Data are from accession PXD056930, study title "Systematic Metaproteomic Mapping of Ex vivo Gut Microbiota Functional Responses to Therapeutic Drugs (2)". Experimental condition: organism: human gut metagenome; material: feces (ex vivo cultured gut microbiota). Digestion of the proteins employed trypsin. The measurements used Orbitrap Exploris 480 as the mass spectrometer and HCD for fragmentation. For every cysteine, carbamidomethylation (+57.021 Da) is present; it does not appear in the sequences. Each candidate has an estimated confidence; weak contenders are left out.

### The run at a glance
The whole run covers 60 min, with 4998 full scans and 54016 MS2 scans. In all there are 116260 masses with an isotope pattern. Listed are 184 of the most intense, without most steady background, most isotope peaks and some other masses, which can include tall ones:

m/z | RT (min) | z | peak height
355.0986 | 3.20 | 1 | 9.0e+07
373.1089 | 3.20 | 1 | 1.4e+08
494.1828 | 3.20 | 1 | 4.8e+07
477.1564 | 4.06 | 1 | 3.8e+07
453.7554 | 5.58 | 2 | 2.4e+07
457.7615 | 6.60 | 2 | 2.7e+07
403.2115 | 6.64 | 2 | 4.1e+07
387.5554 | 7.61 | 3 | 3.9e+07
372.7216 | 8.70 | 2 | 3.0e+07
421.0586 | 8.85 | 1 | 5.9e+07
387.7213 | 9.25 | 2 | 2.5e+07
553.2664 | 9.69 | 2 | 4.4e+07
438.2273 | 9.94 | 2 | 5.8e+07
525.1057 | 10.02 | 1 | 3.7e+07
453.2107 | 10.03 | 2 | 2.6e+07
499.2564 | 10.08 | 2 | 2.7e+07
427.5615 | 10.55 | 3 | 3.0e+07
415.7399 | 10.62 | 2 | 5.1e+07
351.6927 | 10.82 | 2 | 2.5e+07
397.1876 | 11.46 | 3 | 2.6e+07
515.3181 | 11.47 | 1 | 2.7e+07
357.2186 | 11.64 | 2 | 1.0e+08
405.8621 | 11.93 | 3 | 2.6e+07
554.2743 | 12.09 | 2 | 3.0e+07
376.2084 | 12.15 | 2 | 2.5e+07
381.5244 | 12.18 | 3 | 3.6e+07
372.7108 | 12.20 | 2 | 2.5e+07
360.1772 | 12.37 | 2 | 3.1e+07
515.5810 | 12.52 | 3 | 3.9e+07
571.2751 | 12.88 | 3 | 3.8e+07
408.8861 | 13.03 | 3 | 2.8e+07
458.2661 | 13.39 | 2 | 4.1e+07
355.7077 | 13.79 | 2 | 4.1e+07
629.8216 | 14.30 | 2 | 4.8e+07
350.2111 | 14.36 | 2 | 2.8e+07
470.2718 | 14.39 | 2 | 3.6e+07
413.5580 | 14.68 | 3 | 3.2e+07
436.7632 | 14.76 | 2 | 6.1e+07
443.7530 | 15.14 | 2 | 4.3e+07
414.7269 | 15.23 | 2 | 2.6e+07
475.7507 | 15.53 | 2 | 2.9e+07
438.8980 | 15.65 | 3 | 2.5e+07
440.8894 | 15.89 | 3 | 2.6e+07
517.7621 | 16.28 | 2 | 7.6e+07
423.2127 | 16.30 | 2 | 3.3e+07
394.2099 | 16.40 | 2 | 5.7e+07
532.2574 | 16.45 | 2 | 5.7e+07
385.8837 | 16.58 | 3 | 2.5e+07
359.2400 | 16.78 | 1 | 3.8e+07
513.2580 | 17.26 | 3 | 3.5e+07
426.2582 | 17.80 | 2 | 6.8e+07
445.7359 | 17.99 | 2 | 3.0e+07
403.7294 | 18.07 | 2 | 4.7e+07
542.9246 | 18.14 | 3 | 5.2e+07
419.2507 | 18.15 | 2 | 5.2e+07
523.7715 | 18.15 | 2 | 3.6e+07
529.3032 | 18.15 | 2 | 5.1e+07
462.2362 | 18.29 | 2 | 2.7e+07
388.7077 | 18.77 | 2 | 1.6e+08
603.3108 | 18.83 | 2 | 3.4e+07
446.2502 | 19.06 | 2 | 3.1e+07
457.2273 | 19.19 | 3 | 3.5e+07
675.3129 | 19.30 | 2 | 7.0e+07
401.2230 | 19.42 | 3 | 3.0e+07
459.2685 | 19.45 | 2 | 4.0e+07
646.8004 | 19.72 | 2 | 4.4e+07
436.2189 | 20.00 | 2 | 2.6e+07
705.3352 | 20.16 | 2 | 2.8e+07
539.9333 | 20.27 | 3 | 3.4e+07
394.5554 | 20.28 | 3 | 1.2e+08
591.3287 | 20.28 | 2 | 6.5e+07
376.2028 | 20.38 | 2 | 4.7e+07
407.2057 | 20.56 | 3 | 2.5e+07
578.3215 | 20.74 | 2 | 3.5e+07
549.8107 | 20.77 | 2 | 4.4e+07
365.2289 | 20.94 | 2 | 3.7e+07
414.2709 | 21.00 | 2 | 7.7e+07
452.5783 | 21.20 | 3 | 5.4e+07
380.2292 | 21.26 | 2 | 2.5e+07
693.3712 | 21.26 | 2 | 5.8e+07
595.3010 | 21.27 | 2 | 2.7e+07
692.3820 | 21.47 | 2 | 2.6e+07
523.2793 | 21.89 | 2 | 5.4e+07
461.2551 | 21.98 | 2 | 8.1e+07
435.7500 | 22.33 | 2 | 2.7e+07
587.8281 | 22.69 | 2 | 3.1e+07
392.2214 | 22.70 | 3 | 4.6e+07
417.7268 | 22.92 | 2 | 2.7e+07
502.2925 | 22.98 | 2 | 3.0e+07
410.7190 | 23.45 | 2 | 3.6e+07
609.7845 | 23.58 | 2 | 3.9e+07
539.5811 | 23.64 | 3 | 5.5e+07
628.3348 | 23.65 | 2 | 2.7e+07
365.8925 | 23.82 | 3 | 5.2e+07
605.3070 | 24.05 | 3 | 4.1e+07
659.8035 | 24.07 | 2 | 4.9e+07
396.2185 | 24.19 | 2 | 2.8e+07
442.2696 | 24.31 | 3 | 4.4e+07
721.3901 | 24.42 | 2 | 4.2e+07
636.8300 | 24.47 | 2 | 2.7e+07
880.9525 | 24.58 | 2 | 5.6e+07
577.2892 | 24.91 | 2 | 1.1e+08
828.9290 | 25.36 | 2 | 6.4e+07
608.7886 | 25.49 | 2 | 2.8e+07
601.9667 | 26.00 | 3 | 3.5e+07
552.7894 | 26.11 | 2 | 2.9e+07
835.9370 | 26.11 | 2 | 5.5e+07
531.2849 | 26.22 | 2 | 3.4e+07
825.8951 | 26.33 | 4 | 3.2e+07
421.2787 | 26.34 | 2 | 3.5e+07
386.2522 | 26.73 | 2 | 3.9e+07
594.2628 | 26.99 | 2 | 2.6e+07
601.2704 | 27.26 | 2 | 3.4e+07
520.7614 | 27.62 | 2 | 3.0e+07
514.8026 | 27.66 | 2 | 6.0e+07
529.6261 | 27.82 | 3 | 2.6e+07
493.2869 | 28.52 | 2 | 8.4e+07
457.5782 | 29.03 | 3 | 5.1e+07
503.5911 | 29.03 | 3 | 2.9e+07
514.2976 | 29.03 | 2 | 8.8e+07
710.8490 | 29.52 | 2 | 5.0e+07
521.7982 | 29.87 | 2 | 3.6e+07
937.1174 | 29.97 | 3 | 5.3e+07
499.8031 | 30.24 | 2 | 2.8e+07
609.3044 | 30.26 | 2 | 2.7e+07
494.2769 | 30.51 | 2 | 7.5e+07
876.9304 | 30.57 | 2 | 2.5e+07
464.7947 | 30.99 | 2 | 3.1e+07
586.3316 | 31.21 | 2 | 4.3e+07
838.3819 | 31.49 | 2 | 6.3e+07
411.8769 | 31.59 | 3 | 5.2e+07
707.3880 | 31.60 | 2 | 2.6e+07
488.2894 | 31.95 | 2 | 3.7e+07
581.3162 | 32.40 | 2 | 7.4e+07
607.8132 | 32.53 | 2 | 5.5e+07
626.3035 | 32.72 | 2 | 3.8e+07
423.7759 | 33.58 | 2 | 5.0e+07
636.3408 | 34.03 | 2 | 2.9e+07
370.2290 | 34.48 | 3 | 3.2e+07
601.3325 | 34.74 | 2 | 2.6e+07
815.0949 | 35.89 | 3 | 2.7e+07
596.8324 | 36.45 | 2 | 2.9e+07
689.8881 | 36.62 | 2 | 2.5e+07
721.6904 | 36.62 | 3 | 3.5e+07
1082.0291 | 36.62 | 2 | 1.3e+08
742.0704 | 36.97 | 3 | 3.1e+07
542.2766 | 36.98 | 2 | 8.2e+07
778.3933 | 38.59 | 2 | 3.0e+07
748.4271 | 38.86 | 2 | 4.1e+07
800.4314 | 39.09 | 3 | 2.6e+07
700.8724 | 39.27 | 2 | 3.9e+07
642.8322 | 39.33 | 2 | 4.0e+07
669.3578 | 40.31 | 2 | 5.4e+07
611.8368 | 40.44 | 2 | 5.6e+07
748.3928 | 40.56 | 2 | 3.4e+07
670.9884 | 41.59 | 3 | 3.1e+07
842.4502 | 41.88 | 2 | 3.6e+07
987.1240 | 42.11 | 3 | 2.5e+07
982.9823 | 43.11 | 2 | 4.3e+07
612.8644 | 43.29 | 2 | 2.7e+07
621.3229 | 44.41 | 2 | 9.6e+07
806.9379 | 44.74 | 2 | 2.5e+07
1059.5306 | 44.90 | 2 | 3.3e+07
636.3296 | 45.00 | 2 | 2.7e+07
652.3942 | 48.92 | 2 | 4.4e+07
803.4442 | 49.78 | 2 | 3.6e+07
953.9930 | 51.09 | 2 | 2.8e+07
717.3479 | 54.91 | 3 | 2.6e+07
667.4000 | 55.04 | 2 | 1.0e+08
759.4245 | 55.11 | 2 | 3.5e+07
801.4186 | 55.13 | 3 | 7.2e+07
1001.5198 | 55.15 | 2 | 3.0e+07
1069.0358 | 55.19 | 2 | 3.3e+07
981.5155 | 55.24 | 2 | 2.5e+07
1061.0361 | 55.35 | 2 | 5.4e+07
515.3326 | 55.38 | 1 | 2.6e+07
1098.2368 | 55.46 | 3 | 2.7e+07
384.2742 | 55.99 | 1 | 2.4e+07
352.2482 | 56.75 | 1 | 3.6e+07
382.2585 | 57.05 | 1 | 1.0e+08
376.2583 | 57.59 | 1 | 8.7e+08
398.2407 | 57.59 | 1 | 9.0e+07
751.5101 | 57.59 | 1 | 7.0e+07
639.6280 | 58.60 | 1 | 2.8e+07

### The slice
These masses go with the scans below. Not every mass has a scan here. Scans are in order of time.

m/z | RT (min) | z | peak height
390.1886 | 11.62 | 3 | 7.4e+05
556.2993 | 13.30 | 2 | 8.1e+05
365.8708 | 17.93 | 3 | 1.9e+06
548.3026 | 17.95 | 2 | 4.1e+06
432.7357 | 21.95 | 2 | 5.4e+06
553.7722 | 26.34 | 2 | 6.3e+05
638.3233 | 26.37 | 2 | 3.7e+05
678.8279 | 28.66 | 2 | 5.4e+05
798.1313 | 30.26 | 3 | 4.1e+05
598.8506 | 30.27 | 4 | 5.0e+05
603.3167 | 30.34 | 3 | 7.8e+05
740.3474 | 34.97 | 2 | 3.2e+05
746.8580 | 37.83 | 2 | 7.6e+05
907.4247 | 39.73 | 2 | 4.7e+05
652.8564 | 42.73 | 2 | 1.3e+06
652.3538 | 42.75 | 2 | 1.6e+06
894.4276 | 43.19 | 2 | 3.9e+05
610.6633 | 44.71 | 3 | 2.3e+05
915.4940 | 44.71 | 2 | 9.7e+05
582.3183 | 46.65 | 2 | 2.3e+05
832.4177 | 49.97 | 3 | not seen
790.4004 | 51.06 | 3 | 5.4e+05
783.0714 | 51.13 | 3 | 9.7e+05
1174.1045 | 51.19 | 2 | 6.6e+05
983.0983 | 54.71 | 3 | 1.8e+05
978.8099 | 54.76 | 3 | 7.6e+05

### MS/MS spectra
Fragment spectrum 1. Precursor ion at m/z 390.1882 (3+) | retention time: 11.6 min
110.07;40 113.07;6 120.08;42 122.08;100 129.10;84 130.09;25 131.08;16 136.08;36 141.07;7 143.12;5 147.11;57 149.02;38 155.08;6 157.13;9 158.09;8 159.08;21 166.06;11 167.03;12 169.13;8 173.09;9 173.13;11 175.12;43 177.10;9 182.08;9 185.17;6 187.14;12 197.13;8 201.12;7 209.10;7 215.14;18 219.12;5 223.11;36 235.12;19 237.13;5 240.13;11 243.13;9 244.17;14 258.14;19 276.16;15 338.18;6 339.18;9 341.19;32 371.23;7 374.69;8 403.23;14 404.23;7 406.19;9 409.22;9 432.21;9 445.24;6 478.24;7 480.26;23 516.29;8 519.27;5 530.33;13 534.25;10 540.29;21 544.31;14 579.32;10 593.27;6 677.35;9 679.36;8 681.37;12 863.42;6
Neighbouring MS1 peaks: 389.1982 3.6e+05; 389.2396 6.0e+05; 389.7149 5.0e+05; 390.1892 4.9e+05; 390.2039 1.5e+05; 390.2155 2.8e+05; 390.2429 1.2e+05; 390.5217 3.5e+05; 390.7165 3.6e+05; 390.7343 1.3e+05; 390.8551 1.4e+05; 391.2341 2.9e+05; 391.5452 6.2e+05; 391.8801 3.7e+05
Fragment annotation: {"175.12": "y1", "403.23": "y3", "540.29": "y4", "677.35": "y5", "339.18": "y5^2", "374.69": "y6^2", "863.42": "y7", "432.21": "y7^2", "534.25": "y9^2", "159.08": "b2", "158.09": "y1-NH3", "141.07": "b2-H2O", "131.08": "a2", "110.07": "imm. H", "120.08": "imm. F"}
Top hit: TGFDAHHVER
ID confidence: very high

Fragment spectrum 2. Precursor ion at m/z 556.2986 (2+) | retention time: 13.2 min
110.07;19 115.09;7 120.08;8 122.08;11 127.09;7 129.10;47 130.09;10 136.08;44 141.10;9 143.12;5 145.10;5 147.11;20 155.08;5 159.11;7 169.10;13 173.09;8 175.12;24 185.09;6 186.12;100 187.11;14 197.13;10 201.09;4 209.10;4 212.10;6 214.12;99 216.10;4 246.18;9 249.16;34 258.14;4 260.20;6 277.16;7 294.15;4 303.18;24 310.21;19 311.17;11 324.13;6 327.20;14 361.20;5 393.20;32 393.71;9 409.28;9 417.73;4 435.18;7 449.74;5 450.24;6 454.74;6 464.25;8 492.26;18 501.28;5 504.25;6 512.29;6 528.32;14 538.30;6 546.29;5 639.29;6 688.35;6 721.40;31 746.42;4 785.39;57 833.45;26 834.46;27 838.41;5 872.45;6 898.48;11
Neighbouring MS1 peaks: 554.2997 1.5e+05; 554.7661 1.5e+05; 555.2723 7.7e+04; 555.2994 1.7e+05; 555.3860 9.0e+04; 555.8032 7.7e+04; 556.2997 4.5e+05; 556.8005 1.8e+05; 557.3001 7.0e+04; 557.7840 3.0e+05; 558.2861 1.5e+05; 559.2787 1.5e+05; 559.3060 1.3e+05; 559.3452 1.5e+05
Fragment annotation: {"147.11": "y1", "294.15": "y2", "464.25": "y4", "688.35": "y6", "785.39": "y7", "393.20": "y7^2", "898.48": "y8", "449.74": "y8^2", "214.12": "b2", "327.20": "b3", "129.10": "y1-H2O", "130.09": "y1-NH3", "721.40": "y7-CH4SO", "361.20": "y7-CH4SO^2", "186.12": "a2", "185.09": "internal PS", "209.10": "internal HA", "310.21": "internal VIP", "492.26": "internal PSHAV", "639.29": "internal PSHAVM[Oxidation]", "110.07": "imm. H", "450.24": "y8^2 isotope"}
Top hit: NVIPSHAVM[Oxidation]K
ID confidence: very high

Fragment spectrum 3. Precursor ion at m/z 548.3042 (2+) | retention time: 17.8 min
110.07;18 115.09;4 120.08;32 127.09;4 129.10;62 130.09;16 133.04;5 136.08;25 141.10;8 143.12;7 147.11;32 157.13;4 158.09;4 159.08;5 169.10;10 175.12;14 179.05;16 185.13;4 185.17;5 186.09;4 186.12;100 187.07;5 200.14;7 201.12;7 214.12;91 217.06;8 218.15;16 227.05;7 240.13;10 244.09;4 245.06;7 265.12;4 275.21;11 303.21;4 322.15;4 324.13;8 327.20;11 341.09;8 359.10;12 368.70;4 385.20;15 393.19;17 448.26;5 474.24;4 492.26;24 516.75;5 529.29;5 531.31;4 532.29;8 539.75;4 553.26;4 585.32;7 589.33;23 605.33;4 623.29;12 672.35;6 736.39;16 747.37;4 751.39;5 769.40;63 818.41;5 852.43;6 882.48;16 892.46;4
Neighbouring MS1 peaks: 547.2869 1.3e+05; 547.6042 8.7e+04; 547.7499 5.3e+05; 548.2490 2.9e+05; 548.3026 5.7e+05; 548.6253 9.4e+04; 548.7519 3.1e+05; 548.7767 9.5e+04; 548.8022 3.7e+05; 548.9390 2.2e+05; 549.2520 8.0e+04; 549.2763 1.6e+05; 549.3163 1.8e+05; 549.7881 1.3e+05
Relative to scan 2, this peptide measures about 15.99 Da lighter. Shared peaks include that scan's b2, b3 and y1. Moved by the same mass, divided by the ion's charge: scan 2's y4 to 448.26, y6 to 672.35, y7 to 769.40, y7^2 to 385.20, y8 to 882.48.
Fragment annotation: {"147.11": "y1", "448.26": "y4", "585.32": "y5", "672.35": "y6", "769.40": "y7", "385.20": "y7^2", "882.48": "y8", "214.12": "b2", "327.20": "b3", "129.10": "y1-H2O", "130.09": "y1-NH3", "751.39": "y7-H2O", "186.12": "a2", "322.15": "internal PSH", "393.19": "internal PSHA", "492.26": "internal PSHAV", "623.29": "internal PSHAVM", "110.07": "imm. H"}
Top hit: NVIPSHAVMK
ID confidence: very high

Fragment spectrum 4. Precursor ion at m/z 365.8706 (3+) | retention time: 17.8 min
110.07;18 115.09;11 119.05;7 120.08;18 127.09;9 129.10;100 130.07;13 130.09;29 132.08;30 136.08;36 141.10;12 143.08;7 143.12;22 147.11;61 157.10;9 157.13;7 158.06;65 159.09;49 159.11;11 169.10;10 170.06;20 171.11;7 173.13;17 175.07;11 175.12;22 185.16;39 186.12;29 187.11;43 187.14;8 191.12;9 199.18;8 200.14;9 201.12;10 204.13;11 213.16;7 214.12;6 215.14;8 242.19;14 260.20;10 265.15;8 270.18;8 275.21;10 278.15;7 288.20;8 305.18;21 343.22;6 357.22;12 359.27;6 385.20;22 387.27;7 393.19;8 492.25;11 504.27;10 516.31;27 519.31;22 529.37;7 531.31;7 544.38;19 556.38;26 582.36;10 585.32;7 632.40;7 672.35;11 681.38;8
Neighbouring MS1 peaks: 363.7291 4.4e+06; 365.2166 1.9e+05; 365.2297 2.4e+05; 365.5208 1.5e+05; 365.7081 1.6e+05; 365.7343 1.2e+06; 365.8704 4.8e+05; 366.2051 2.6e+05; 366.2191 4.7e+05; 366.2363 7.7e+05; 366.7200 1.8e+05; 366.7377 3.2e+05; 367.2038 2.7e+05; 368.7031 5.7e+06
The same neutral mass as scan 3, in a different charge state and at about the same time. Shared peaks include that scan's b2, y1, y5, y6 and y7^2.
Fragment annotation: {"147.11": "y1", "278.15": "y2", "585.32": "y5", "672.35": "y6", "385.20": "y7^2", "214.12": "b2", "129.10": "y1-H2O", "130.09": "y1-NH3", "186.12": "a2", "110.07": "imm. H"}
Top hit: NVIPSHAVMK
ID confidence: very high

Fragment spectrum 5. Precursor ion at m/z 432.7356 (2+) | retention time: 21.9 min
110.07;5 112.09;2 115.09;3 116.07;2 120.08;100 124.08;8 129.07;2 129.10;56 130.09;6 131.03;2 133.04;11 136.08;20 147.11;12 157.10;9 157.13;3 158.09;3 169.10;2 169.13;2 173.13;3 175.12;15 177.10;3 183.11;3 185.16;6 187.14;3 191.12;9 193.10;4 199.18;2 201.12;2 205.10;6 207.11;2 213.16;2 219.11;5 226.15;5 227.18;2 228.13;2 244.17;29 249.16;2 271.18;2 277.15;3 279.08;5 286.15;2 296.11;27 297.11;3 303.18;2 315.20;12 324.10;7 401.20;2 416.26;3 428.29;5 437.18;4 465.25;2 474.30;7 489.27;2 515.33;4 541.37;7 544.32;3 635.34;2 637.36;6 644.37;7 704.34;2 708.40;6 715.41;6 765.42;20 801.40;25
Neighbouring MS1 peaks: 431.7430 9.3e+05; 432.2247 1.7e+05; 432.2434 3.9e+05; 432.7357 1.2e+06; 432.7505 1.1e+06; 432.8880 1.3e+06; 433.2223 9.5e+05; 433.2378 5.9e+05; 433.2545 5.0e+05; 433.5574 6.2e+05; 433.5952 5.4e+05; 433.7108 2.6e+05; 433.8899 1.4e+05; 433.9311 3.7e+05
Fragment annotation: {"147.11": "y1", "244.17": "y2", "315.20": "y3", "428.29": "y4", "541.37": "y5", "324.10": "b2", "437.18": "b3", "129.10": "y1-H2O", "130.09": "y1-NH3", "226.15": "y2-H2O", "133.04": "a1", "296.11": "a2", "136.08": "imm. Y"}
Top hit: CYIIAPK
ID confidence: very high
Looks chimeric with: VGAYSVIR (2+), giving b2 157.10, y1 175.12, b3 228.13, y4 474.30, y5 637.36, y6 708.40, y7 765.42

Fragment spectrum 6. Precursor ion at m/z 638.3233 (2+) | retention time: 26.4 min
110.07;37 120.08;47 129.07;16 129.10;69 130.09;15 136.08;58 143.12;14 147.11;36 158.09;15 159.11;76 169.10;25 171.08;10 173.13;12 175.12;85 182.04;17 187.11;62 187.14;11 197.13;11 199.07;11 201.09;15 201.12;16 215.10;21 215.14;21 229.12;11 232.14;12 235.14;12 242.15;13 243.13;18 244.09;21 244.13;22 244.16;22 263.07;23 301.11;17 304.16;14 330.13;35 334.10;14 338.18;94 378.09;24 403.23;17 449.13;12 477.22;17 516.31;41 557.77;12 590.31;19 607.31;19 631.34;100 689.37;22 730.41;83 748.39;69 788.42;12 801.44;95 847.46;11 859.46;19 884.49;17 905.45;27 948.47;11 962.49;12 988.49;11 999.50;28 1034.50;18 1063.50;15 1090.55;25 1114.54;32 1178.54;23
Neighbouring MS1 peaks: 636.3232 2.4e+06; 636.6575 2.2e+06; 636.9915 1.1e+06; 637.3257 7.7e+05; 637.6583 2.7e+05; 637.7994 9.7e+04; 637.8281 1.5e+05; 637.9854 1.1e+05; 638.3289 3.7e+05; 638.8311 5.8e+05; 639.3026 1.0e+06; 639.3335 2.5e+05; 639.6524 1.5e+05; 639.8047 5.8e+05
Fragment annotation: {"147.11": "y1", "477.22": "y5", "590.31": "y6", "905.45": "y9", "1034.50": "y10", "129.07": "b2", "242.15": "b3", "129.10": "y1-H2O", "130.09": "y1-NH3"}
Top hit: GALEDTVIGDGTK
ID confidence: high
Looks chimeric with: VDDM[Oxidation]AVDLVER (2+), giving y1 175.12, b2 215.10, y2 304.16, b3 330.13, y3 403.23, y4 516.31, y5 631.34, y6 730.41, y7 801.44, y8 948.47, y9 1063.50

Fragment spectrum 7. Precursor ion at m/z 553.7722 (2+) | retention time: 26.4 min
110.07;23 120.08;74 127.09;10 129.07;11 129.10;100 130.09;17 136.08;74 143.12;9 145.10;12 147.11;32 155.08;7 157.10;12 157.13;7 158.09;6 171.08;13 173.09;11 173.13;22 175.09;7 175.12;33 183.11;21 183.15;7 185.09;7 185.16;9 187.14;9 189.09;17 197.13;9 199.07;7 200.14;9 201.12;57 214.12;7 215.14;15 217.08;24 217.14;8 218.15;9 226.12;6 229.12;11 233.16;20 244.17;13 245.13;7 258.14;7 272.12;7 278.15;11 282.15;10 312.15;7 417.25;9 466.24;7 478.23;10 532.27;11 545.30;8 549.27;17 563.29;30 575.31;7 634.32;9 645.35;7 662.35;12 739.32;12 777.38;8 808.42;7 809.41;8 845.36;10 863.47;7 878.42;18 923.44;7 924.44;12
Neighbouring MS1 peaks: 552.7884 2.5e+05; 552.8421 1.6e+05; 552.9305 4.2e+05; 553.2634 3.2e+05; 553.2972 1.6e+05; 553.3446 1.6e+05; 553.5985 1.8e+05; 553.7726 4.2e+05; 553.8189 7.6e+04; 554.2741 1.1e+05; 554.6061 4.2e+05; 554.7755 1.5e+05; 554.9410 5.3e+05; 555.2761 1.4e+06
Fragment annotation: {"147.11": "y1", "278.15": "y2", "478.23": "y4", "549.27": "y5", "662.35": "y6", "777.38": "y7", "878.42": "y8", "229.12": "b2", "129.10": "y1-H2O", "130.09": "y1-NH3", "312.15": "b3-H2O", "201.12": "a2"}
Top hit: EVTDLAAEMK
ID confidence: very high
Looks chimeric with: TDTATDKDYLDIER (3+), giving y1 175.12, b2 217.08, y4 532.27, y5 645.35, y6 808.42, y7 923.44

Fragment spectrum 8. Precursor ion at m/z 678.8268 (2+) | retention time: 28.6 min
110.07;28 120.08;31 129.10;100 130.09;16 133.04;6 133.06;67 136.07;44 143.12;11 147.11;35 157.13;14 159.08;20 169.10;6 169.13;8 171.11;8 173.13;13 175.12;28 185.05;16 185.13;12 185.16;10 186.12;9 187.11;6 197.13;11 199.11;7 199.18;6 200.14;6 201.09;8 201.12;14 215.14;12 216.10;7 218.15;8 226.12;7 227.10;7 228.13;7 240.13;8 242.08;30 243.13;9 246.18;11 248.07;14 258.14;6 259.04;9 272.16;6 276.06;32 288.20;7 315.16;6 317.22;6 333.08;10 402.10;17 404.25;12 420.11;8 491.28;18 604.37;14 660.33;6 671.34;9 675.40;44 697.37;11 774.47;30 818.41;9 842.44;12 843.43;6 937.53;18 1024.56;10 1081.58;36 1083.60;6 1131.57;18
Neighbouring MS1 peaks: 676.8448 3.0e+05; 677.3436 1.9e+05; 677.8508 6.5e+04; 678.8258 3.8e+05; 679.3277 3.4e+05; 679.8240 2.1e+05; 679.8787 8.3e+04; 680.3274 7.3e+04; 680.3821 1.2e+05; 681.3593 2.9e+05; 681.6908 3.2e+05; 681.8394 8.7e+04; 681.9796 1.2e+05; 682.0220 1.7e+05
Fragment annotation: {"147.11": "y1", "246.18": "y2", "317.22": "y3", "404.25": "y4", "491.28": "y5", "604.37": "y6", "675.40": "y7", "774.47": "y8", "937.53": "y9", "1024.56": "y10", "1081.58": "y11", "276.06": "b2", "333.08": "b3", "420.11": "b4", "129.10": "y1-H2O", "130.09": "y1-NH3", "402.10": "b4-H2O", "248.07": "a2", "240.13": "internal SAV-H2O", "258.14": "internal SAV", "133.04": "imm. C(cam)", "136.07": "imm. Y"}
Top hit: DCGSYVALSSAVK
ID confidence: very high

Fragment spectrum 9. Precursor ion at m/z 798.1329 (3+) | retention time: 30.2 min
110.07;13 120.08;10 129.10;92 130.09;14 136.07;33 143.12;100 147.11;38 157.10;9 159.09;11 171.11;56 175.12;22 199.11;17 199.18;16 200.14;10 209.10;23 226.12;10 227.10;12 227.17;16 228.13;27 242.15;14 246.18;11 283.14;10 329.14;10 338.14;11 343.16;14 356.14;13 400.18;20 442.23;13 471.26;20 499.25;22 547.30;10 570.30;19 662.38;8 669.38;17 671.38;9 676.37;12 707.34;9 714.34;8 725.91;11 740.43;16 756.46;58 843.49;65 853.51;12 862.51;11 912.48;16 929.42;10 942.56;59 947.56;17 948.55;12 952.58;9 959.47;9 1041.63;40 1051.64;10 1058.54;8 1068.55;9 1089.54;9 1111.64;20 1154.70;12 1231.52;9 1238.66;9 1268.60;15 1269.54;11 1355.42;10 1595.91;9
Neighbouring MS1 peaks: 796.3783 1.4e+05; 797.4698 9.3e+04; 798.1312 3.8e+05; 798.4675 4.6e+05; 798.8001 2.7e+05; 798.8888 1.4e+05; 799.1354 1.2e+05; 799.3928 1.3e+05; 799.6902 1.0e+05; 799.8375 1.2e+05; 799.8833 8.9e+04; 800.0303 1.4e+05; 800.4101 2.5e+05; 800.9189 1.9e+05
Fragment annotation: {"147.11": "y1", "246.18": "y2", "756.46": "y8", "843.49": "y9", "942.56": "y10", "1041.63": "y11", "1154.70": "y12", "1595.91": "y16", "862.51": "y17^2", "947.56": "y19^2", "1111.64": "y23^2", "171.11": "b2", "228.13": "b3", "343.16": "b4", "400.18": "b5", "499.25": "b6", "1238.66": "b13", "676.37": "b14^2", "725.91": "b15^2", "129.10": "y1-H2O", "130.09": "y1-NH3", "853.51": "y17-H2O^2", "143.12": "a2", "200.14": "a3", "471.26": "a6", "157.10": "internal VG", "199.11": "internal PT", "329.14": "internal VGDG", "442.23": "internal KPTD"}
Top hit: AVGDGVAVKPTDKIVVSPAAGTIVK
ID confidence: very high

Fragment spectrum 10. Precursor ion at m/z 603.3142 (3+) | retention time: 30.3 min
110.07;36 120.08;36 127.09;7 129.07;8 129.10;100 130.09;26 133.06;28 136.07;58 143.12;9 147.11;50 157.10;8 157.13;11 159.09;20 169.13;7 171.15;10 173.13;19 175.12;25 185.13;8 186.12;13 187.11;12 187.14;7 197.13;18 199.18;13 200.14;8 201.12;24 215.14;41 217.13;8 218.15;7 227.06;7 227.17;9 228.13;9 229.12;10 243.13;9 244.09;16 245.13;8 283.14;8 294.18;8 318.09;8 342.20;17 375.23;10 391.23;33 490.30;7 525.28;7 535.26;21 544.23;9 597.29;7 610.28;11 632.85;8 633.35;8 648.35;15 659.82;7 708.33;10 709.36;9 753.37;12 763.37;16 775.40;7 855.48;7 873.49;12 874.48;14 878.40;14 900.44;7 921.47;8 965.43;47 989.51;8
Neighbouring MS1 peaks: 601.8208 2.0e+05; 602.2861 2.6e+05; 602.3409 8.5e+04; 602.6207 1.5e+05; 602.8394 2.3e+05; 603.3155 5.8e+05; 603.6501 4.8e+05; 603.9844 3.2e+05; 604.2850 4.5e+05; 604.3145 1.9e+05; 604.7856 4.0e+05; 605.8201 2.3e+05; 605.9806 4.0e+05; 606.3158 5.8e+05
Fragment annotation: {"147.11": "y1", "294.18": "y2", "391.23": "y3", "490.30": "y4", "632.85": "y11^2", "244.09": "b2", "544.23": "b5", "610.28": "b11^2", "659.82": "b12^2", "709.36": "b13^2", "129.10": "y1-H2O", "130.09": "y1-NH3", "227.06": "b2-NH3", "110.07": "imm. H", "120.08": "imm. F", "633.35": "y11^2 isotope"}
Top hit: DQGKDPAQLEHVVPFK
ID confidence: very high

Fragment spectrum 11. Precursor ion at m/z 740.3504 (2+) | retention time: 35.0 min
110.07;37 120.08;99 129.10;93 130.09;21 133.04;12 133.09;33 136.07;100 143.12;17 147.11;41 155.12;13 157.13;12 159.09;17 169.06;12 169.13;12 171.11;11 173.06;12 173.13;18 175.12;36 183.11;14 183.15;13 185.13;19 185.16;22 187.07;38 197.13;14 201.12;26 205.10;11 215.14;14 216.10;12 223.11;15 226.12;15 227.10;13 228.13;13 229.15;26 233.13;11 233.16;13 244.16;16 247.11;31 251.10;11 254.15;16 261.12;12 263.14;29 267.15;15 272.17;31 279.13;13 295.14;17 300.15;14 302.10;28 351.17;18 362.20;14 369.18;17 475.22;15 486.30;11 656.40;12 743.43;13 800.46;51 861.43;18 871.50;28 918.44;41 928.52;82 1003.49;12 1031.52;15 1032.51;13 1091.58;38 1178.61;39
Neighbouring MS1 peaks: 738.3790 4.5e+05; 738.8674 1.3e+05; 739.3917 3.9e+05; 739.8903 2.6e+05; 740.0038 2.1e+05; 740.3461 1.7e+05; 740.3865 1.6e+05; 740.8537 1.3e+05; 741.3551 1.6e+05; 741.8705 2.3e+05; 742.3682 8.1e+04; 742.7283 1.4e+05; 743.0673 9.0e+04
Fragment annotation: {"147.11": "y1", "861.43": "y8", "918.44": "y9", "1031.52": "y10", "1178.61": "y11", "173.06": "b2", "302.10": "b3", "129.10": "y1-H2O", "130.09": "y1-NH3", "120.08": "imm. F"}
Top hit: DGEFLGADLEQASK
ID confidence: high
Looks chimeric with: EGLSYGAGSGITLPR (2+), giving y1 175.12, b2 187.07, y2 272.17, b3 300.15, y4 486.30, y6 656.40, y7 743.43, y8 800.46, y9 871.50, y10 928.52, y11 1091.58

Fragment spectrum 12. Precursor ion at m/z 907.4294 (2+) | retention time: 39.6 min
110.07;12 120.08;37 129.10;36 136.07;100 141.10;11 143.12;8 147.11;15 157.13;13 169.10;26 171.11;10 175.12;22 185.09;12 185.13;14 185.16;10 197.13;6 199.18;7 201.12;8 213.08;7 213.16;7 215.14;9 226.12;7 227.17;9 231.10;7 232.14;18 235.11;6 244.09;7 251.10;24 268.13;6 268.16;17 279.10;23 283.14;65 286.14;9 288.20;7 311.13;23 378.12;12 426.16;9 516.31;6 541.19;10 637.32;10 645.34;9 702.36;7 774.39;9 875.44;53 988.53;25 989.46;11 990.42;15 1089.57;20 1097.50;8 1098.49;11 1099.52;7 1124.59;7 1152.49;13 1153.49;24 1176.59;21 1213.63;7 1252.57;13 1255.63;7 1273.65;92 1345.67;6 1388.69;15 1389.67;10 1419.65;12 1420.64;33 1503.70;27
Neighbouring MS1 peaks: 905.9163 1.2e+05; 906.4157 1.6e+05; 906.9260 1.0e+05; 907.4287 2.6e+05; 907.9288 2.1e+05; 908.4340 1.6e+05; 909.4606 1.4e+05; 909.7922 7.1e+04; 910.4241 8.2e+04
Fragment annotation: {"175.12": "y1", "288.20": "y2", "516.31": "y4", "645.34": "y5", "774.39": "y6", "875.44": "y7", "988.53": "y8", "1089.57": "y9", "1176.59": "y10", "1273.65": "y11", "637.32": "y11^2", "1388.69": "y12", "1503.70": "y13", "311.13": "b2", "426.16": "b3", "541.19": "b4", "1255.63": "y11-H2O", "283.14": "a2", "185.09": "internal PS", "185.16": "internal VL-CO", "197.13": "internal TI-H2O", "213.08": "internal DP", "213.16": "internal VL", "215.14": "internal TI", "231.10": "internal TE", "268.13": "internal PST-H2O", "286.14": "internal PST", "120.08": "imm. F", "136.07": "imm. Y"}
Top hit: YFDDPSTITEEEVLR
ID confidence: very high

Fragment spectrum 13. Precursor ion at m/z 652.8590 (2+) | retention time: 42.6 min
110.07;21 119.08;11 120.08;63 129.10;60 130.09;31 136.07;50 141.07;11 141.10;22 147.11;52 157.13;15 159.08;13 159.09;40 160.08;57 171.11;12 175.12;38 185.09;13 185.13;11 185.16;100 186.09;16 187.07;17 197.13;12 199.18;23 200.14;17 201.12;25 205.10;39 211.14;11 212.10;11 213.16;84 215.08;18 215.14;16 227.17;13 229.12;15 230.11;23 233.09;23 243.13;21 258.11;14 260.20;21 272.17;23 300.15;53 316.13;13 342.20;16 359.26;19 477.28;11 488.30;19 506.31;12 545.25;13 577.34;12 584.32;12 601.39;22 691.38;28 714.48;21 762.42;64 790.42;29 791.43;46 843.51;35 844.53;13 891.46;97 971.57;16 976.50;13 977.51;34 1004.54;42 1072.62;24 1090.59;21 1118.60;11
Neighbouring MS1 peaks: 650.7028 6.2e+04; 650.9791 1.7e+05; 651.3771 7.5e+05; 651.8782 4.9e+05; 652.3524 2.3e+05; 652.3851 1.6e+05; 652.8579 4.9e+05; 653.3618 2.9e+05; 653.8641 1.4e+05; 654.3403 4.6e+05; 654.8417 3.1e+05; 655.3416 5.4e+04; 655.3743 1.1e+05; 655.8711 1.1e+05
Fragment annotation: {"175.12": "y1", "506.31": "y4", "577.34": "y5", "691.38": "y6", "762.42": "y7", "891.46": "y8", "1004.54": "y9", "187.07": "b2", "300.15": "b3", "159.08": "a2", "342.20": "internal DLL", "120.08": "imm. F"}
Top hit: ADLLEANAAIFR isolated at M+1
ID confidence: very high

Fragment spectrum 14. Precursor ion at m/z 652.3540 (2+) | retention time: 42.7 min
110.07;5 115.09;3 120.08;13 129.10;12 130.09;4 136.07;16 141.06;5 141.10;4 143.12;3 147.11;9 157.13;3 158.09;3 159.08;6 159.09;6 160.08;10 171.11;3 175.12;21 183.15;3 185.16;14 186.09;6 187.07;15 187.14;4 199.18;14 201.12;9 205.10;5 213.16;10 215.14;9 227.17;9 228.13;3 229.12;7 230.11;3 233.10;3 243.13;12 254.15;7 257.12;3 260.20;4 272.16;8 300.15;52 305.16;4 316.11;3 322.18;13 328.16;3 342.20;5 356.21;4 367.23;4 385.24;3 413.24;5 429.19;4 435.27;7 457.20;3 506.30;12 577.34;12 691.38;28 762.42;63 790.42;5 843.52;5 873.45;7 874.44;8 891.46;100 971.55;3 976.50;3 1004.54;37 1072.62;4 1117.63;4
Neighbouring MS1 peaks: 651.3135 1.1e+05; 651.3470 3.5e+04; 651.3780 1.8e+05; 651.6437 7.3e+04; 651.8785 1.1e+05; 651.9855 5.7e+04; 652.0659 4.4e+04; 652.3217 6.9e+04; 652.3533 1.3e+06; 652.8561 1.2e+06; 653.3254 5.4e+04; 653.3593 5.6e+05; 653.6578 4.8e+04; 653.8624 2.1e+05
Fragment annotation: {"175.12": "y1", "322.18": "y2", "435.27": "y3", "506.30": "y4", "577.34": "y5", "691.38": "y6", "762.42": "y7", "891.46": "y8", "1004.54": "y9", "1117.63": "y10", "187.07": "b2", "300.15": "b3", "413.24": "b4", "158.09": "y1-NH3", "305.16": "y2-NH3", "873.45": "y8-H2O", "874.44": "y8-NH3", "159.08": "a2", "272.16": "a3", "385.24": "a4", "186.09": "internal AN", "199.18": "internal LL-CO", "201.12": "internal DL-CO", "215.14": "internal LE-CO", "227.17": "internal LL", "229.12": "internal DL", "243.13": "internal LE", "257.12": "internal ANA", "328.16": "internal ANAA", "342.20": "internal DLL", "356.21": "internal LLE", "120.08": "imm. F"}
Top hit: ADLLEANAAIFR
ID confidence: very high

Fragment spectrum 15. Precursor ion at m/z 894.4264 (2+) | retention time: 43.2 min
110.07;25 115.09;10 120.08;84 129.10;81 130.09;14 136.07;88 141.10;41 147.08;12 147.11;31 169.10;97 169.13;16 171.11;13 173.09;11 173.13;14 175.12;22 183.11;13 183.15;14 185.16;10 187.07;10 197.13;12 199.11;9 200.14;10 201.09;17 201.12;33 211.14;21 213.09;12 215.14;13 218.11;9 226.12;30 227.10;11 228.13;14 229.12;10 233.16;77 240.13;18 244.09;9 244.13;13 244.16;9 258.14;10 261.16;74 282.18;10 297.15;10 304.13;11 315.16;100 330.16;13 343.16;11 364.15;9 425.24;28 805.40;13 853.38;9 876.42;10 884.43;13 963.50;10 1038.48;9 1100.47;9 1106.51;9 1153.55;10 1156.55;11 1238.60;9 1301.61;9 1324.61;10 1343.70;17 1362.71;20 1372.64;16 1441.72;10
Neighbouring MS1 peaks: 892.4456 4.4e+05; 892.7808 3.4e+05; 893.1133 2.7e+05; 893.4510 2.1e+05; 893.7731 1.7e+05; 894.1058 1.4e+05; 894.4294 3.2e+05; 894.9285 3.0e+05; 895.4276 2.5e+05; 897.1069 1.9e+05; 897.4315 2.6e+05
Fragment annotation: {"147.08": "y2", "218.11": "y3", "315.16": "y4", "261.16": "b2", "1156.55": "b9", "1372.64": "b11", "297.15": "y4-H2O", "233.16": "a2", "226.12": "internal PAG", "120.08": "imm. F", "136.07": "imm. Y"}
Top hit: LFIDNFDKYTDTPAGA
ID confidence: high

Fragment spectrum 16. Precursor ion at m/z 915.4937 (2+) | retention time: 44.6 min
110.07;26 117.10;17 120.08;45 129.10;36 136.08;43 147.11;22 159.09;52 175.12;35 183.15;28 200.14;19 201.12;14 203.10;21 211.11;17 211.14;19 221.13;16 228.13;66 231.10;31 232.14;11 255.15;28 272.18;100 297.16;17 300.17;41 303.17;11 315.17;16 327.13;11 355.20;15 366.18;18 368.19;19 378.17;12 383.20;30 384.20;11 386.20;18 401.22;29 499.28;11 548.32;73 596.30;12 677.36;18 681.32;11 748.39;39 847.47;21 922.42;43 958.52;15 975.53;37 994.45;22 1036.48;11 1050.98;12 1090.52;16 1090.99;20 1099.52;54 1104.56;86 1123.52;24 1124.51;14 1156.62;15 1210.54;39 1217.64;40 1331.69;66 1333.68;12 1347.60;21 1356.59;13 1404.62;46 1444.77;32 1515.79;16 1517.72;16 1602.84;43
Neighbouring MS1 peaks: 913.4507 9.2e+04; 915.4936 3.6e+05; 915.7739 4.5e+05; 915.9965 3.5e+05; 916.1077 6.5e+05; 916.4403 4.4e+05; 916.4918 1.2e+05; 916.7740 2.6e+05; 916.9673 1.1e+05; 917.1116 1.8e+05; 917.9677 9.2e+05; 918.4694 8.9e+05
Fragment annotation: {"175.12": "y1", "548.32": "y4", "677.36": "y5", "748.39": "y6", "847.47": "y7", "975.53": "y8", "1104.56": "y9", "1217.64": "y10", "1331.69": "y11", "1444.77": "y12", "1515.79": "y13", "1602.84": "y14", "228.13": "b2", "315.17": "b3", "386.20": "b4", "499.28": "b5", "211.11": "b2-NH3", "297.16": "b3-H2O", "368.19": "b4-H2O", "596.30": "b6-NH3", "200.14": "a2", "136.08": "imm. Y"}
Top hit: VQSALNIEQVAEPYIR
ID confidence: very high

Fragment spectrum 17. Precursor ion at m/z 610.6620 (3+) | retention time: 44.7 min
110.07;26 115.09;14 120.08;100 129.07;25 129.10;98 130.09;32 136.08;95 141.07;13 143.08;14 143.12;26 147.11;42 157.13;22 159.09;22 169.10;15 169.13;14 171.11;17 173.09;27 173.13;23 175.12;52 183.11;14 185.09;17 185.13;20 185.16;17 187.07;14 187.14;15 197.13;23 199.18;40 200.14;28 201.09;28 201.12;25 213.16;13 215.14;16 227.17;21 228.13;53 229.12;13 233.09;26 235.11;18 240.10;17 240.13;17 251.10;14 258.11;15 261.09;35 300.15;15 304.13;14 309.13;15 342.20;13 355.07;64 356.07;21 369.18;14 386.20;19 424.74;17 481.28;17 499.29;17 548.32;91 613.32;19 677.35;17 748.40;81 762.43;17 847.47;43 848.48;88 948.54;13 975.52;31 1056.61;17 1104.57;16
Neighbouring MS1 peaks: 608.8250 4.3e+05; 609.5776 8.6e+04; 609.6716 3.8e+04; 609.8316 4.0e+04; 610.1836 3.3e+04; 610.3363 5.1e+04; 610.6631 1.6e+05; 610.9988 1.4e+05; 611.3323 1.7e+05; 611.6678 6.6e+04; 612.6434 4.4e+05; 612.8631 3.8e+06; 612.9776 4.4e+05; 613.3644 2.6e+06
Same neutral mass as scan 16, at another charge and at about the same time. Recurring here: that scan's b5, y1, y4, y5, y6, y7, y8 and y9.
Fragment annotation: {"175.12": "y1", "548.32": "y4", "677.35": "y5", "748.40": "y6", "847.47": "y7", "975.52": "y8", "1104.57": "y9", "228.13": "b2", "386.20": "b4", "499.29": "b5", "613.32": "b6", "369.18": "b4-NH3", "481.28": "b5-H2O", "200.14": "a2", "300.15": "internal VAE", "136.08": "imm. Y"}
Top hit: VQSALNIEQVAEPYIR
ID confidence: very high

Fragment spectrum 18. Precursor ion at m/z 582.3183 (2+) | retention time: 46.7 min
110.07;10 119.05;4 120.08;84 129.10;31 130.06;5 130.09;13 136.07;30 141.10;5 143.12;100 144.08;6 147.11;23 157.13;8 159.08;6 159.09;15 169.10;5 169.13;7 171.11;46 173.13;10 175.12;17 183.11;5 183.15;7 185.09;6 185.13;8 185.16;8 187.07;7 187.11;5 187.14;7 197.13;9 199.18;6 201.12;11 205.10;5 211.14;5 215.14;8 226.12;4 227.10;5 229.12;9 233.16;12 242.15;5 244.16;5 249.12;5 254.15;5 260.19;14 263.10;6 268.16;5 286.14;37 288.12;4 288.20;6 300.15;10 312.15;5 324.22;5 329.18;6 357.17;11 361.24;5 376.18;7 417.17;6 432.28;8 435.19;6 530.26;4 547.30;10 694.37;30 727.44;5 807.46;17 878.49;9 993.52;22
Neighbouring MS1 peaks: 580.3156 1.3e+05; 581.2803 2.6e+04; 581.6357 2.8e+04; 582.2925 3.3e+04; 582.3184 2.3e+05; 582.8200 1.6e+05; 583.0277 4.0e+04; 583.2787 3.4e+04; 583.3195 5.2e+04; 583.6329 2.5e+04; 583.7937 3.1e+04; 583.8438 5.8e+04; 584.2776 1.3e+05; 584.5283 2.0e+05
Fragment annotation: {"147.11": "y1", "260.19": "y2", "361.24": "y3", "432.28": "y4", "547.30": "y5", "694.37": "y6", "807.46": "y7", "878.49": "y8", "993.52": "y9", "171.11": "b2", "286.14": "b3", "357.17": "b4", "129.10": "y1-H2O", "130.09": "y1-NH3", "143.12": "a2", "329.18": "a4", "157.13": "internal AL-CO", "159.08": "internal DA-CO", "185.13": "internal AL", "187.07": "internal DA", "187.14": "internal TI-CO", "197.13": "internal TI-H2O", "201.12": "internal LD-CO", "215.14": "internal TI", "229.12": "internal LD", "263.10": "internal FD", "288.12": "internal DAT", "300.15": "internal LDA", "376.18": "internal LFD", "435.19": "internal FDAT", "120.08": "imm. F"}
Top hit: GLDALFDATIK
ID confidence: moderate
Alternative assignments: GLDALFDATLK - very low

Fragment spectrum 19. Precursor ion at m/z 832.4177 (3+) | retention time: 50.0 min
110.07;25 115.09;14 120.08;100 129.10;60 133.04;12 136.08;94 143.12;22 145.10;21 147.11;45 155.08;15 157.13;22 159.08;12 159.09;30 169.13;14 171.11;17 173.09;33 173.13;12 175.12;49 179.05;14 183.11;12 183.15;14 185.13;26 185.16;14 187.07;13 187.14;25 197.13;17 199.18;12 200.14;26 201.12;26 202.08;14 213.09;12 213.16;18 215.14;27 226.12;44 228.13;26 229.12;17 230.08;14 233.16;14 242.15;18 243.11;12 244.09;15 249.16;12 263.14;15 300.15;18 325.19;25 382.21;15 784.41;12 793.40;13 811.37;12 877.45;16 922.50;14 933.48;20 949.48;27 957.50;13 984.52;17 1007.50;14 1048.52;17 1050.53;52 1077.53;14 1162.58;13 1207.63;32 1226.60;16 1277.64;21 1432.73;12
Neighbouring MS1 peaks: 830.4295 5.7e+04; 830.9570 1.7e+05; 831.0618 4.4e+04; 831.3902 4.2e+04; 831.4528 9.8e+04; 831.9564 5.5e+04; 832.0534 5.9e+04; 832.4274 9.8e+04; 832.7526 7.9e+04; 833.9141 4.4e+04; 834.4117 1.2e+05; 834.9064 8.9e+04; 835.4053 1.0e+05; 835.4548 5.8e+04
Fragment annotation: none made
Top hit: no confident match

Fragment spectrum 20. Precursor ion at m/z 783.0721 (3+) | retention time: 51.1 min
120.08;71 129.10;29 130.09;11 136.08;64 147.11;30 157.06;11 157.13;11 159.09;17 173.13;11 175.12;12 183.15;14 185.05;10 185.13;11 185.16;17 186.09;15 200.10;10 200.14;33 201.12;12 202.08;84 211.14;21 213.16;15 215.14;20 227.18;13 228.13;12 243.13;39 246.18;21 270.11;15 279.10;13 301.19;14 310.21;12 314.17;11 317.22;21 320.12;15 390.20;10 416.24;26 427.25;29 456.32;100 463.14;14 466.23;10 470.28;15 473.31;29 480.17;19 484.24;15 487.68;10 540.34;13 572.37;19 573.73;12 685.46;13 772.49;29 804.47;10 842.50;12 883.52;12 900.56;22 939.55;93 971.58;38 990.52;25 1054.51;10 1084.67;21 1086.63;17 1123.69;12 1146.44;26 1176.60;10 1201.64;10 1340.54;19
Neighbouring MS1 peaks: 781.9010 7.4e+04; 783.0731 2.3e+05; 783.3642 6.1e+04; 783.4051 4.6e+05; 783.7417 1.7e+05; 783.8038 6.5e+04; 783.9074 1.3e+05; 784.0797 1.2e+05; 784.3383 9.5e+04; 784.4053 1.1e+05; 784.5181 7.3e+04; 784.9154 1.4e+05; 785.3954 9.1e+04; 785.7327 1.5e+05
Fragment annotation: {"147.11": "y1", "317.22": "y3", "473.31": "y5", "572.37": "y6", "685.46": "y7", "772.49": "y8", "900.56": "y9", "971.58": "y10", "1084.67": "y11", "129.10": "y1-H2O", "130.09": "y1-NH3", "883.52": "y9-NH3", "1146.44": "b13-H2O"}
Top hit: TGDDAGDGTTTATVLAQSIVGVGLK
ID confidence: high

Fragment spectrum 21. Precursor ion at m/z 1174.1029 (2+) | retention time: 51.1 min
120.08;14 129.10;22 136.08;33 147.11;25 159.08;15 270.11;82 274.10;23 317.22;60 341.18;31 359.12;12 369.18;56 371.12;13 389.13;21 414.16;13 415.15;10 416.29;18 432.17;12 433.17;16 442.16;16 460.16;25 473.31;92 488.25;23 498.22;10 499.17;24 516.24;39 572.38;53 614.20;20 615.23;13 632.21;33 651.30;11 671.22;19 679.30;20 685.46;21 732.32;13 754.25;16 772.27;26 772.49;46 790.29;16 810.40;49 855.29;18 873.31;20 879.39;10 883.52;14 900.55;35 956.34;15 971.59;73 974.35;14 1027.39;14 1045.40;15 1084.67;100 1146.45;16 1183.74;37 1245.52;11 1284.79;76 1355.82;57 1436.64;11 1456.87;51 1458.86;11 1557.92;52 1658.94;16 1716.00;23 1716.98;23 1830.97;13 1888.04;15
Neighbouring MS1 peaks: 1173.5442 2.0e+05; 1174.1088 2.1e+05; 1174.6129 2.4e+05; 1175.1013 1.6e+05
The same neutral mass as scan 20, in a different charge state and at about the same time. Shared peaks include scan 20's y3, y5, y6, y7, y8, y9, y10 and y11.
Fragment annotation: {"147.11": "y1", "317.22": "y3", "416.29": "y4", "473.31": "y5", "572.38": "y6", "685.46": "y7", "772.49": "y8", "900.55": "y9", "971.59": "y10", "1084.67": "y11", "1183.74": "y12", "1284.79": "y13", "1355.82": "y14", "1456.87": "y15", "1557.92": "y16", "1716.00": "y18", "1888.04": "y20", "159.08": "b2", "274.10": "b3", "389.13": "b4", "460.16": "b5", "632.21": "b7", "790.29": "b9", "129.10": "y1-H2O", "883.52": "y9-NH3", "371.12": "b4-H2O", "442.16": "b5-H2O", "499.17": "b6-H2O", "614.20": "b7-H2O", "671.22": "b8-H2O", "772.27": "b9-H2O", "873.31": "b10-H2O", "974.35": "b11-H2O", "1045.40": "b12-H2O", "1146.45": "b13-H2O", "1245.52": "b14-H2O", "432.17": "a5", "359.12": "internal GDDA"}
Top hit: TGDDAGDGTTTATVLAQSIVGVGLK
ID confidence: very high

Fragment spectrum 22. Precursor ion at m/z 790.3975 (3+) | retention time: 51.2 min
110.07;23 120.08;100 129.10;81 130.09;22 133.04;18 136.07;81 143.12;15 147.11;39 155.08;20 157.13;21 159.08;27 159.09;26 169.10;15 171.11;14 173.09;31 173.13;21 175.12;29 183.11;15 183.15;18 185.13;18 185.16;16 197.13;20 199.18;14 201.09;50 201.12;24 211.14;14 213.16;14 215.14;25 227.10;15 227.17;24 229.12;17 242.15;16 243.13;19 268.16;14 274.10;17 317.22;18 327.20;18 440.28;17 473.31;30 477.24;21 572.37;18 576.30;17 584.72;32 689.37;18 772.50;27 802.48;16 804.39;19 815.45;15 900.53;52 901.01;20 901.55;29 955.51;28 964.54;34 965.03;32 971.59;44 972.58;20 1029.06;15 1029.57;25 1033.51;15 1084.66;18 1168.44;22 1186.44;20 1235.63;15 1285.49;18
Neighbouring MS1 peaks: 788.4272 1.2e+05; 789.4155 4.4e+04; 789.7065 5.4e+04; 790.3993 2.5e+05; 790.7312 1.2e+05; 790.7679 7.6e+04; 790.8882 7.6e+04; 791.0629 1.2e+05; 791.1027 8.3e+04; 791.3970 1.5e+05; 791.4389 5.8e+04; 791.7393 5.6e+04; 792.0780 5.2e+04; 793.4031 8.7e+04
Fragment annotation: {"147.11": "y1", "317.22": "y3", "473.31": "y5", "572.37": "y6", "971.59": "y10", "1084.66": "y11", "955.51": "y20^2", "159.08": "b2", "274.10": "b3", "1186.44": "b13", "1285.49": "b14", "129.10": "y1-H2O", "130.09": "y1-NH3", "1168.44": "b13-H2O", "327.20": "internal GVGL"}
Top hit: TGDDAGDGTTTATVLAQSIVGVGLK + a sodium ion in place of a proton (+21.982 Da) (site open)
ID confidence: low

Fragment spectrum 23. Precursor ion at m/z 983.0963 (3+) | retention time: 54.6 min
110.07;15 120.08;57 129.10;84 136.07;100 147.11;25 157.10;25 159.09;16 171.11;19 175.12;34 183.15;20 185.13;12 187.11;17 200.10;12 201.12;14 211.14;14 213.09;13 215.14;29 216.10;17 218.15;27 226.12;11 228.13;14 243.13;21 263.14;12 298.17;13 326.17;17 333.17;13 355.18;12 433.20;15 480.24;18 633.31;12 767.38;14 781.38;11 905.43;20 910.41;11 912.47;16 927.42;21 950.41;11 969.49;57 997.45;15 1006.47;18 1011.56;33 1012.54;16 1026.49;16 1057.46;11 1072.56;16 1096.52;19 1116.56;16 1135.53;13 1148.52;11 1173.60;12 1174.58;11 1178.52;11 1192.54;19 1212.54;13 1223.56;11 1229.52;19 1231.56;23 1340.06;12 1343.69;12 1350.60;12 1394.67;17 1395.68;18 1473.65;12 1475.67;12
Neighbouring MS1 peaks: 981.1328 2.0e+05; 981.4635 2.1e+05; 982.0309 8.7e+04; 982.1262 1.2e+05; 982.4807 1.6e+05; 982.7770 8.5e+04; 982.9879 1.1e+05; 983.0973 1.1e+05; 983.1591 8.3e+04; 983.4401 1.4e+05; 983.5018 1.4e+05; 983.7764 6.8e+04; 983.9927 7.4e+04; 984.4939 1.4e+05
Fragment annotation: none made
Top hit: none found

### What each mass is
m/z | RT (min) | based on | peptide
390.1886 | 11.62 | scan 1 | TGFDAHHVER
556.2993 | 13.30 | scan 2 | NVIPSHAVM[Oxidation]K
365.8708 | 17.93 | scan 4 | NVIPSHAVMK
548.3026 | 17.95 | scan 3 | NVIPSHAVMK
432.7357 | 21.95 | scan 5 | CYIIAPK
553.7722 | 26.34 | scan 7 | EVTDLAAEMK
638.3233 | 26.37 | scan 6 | GALEDTVIGDGTK
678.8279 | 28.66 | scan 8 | DCGSYVALSSAVK
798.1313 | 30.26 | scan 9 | AVGDGVAVKPTDKIVVSPAAGTIVK
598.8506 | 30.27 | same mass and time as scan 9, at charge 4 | AVGDGVAVKPTDKIVVSPAAGTIVK
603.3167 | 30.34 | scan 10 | DQGKDPAQLEHVVPFK
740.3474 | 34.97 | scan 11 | DGEFLGADLEQASK
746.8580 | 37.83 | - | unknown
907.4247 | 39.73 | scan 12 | YFDDPSTITEEEVLR
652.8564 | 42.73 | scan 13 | ADLLEANAAIFR isolated at M+1
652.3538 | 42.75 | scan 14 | ADLLEANAAIFR
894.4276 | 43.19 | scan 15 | LFIDNFDKYTDTPAGA
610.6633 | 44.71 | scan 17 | VQSALNIEQVAEPYIR
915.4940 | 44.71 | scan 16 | VQSALNIEQVAEPYIR
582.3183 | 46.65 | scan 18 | GLDALFDATIK (I or L uncertain)
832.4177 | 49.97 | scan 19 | unknown
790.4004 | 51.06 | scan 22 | TGDDAGDGTTTATVLAQSIVGVGLK + a sodium ion in place of a proton (+21.982 Da) (site open) (only a guess)
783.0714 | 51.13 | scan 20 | TGDDAGDGTTTATVLAQSIVGVGLK
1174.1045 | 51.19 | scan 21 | TGDDAGDGTTTATVLAQSIVGVGLK
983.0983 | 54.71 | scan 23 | unknown
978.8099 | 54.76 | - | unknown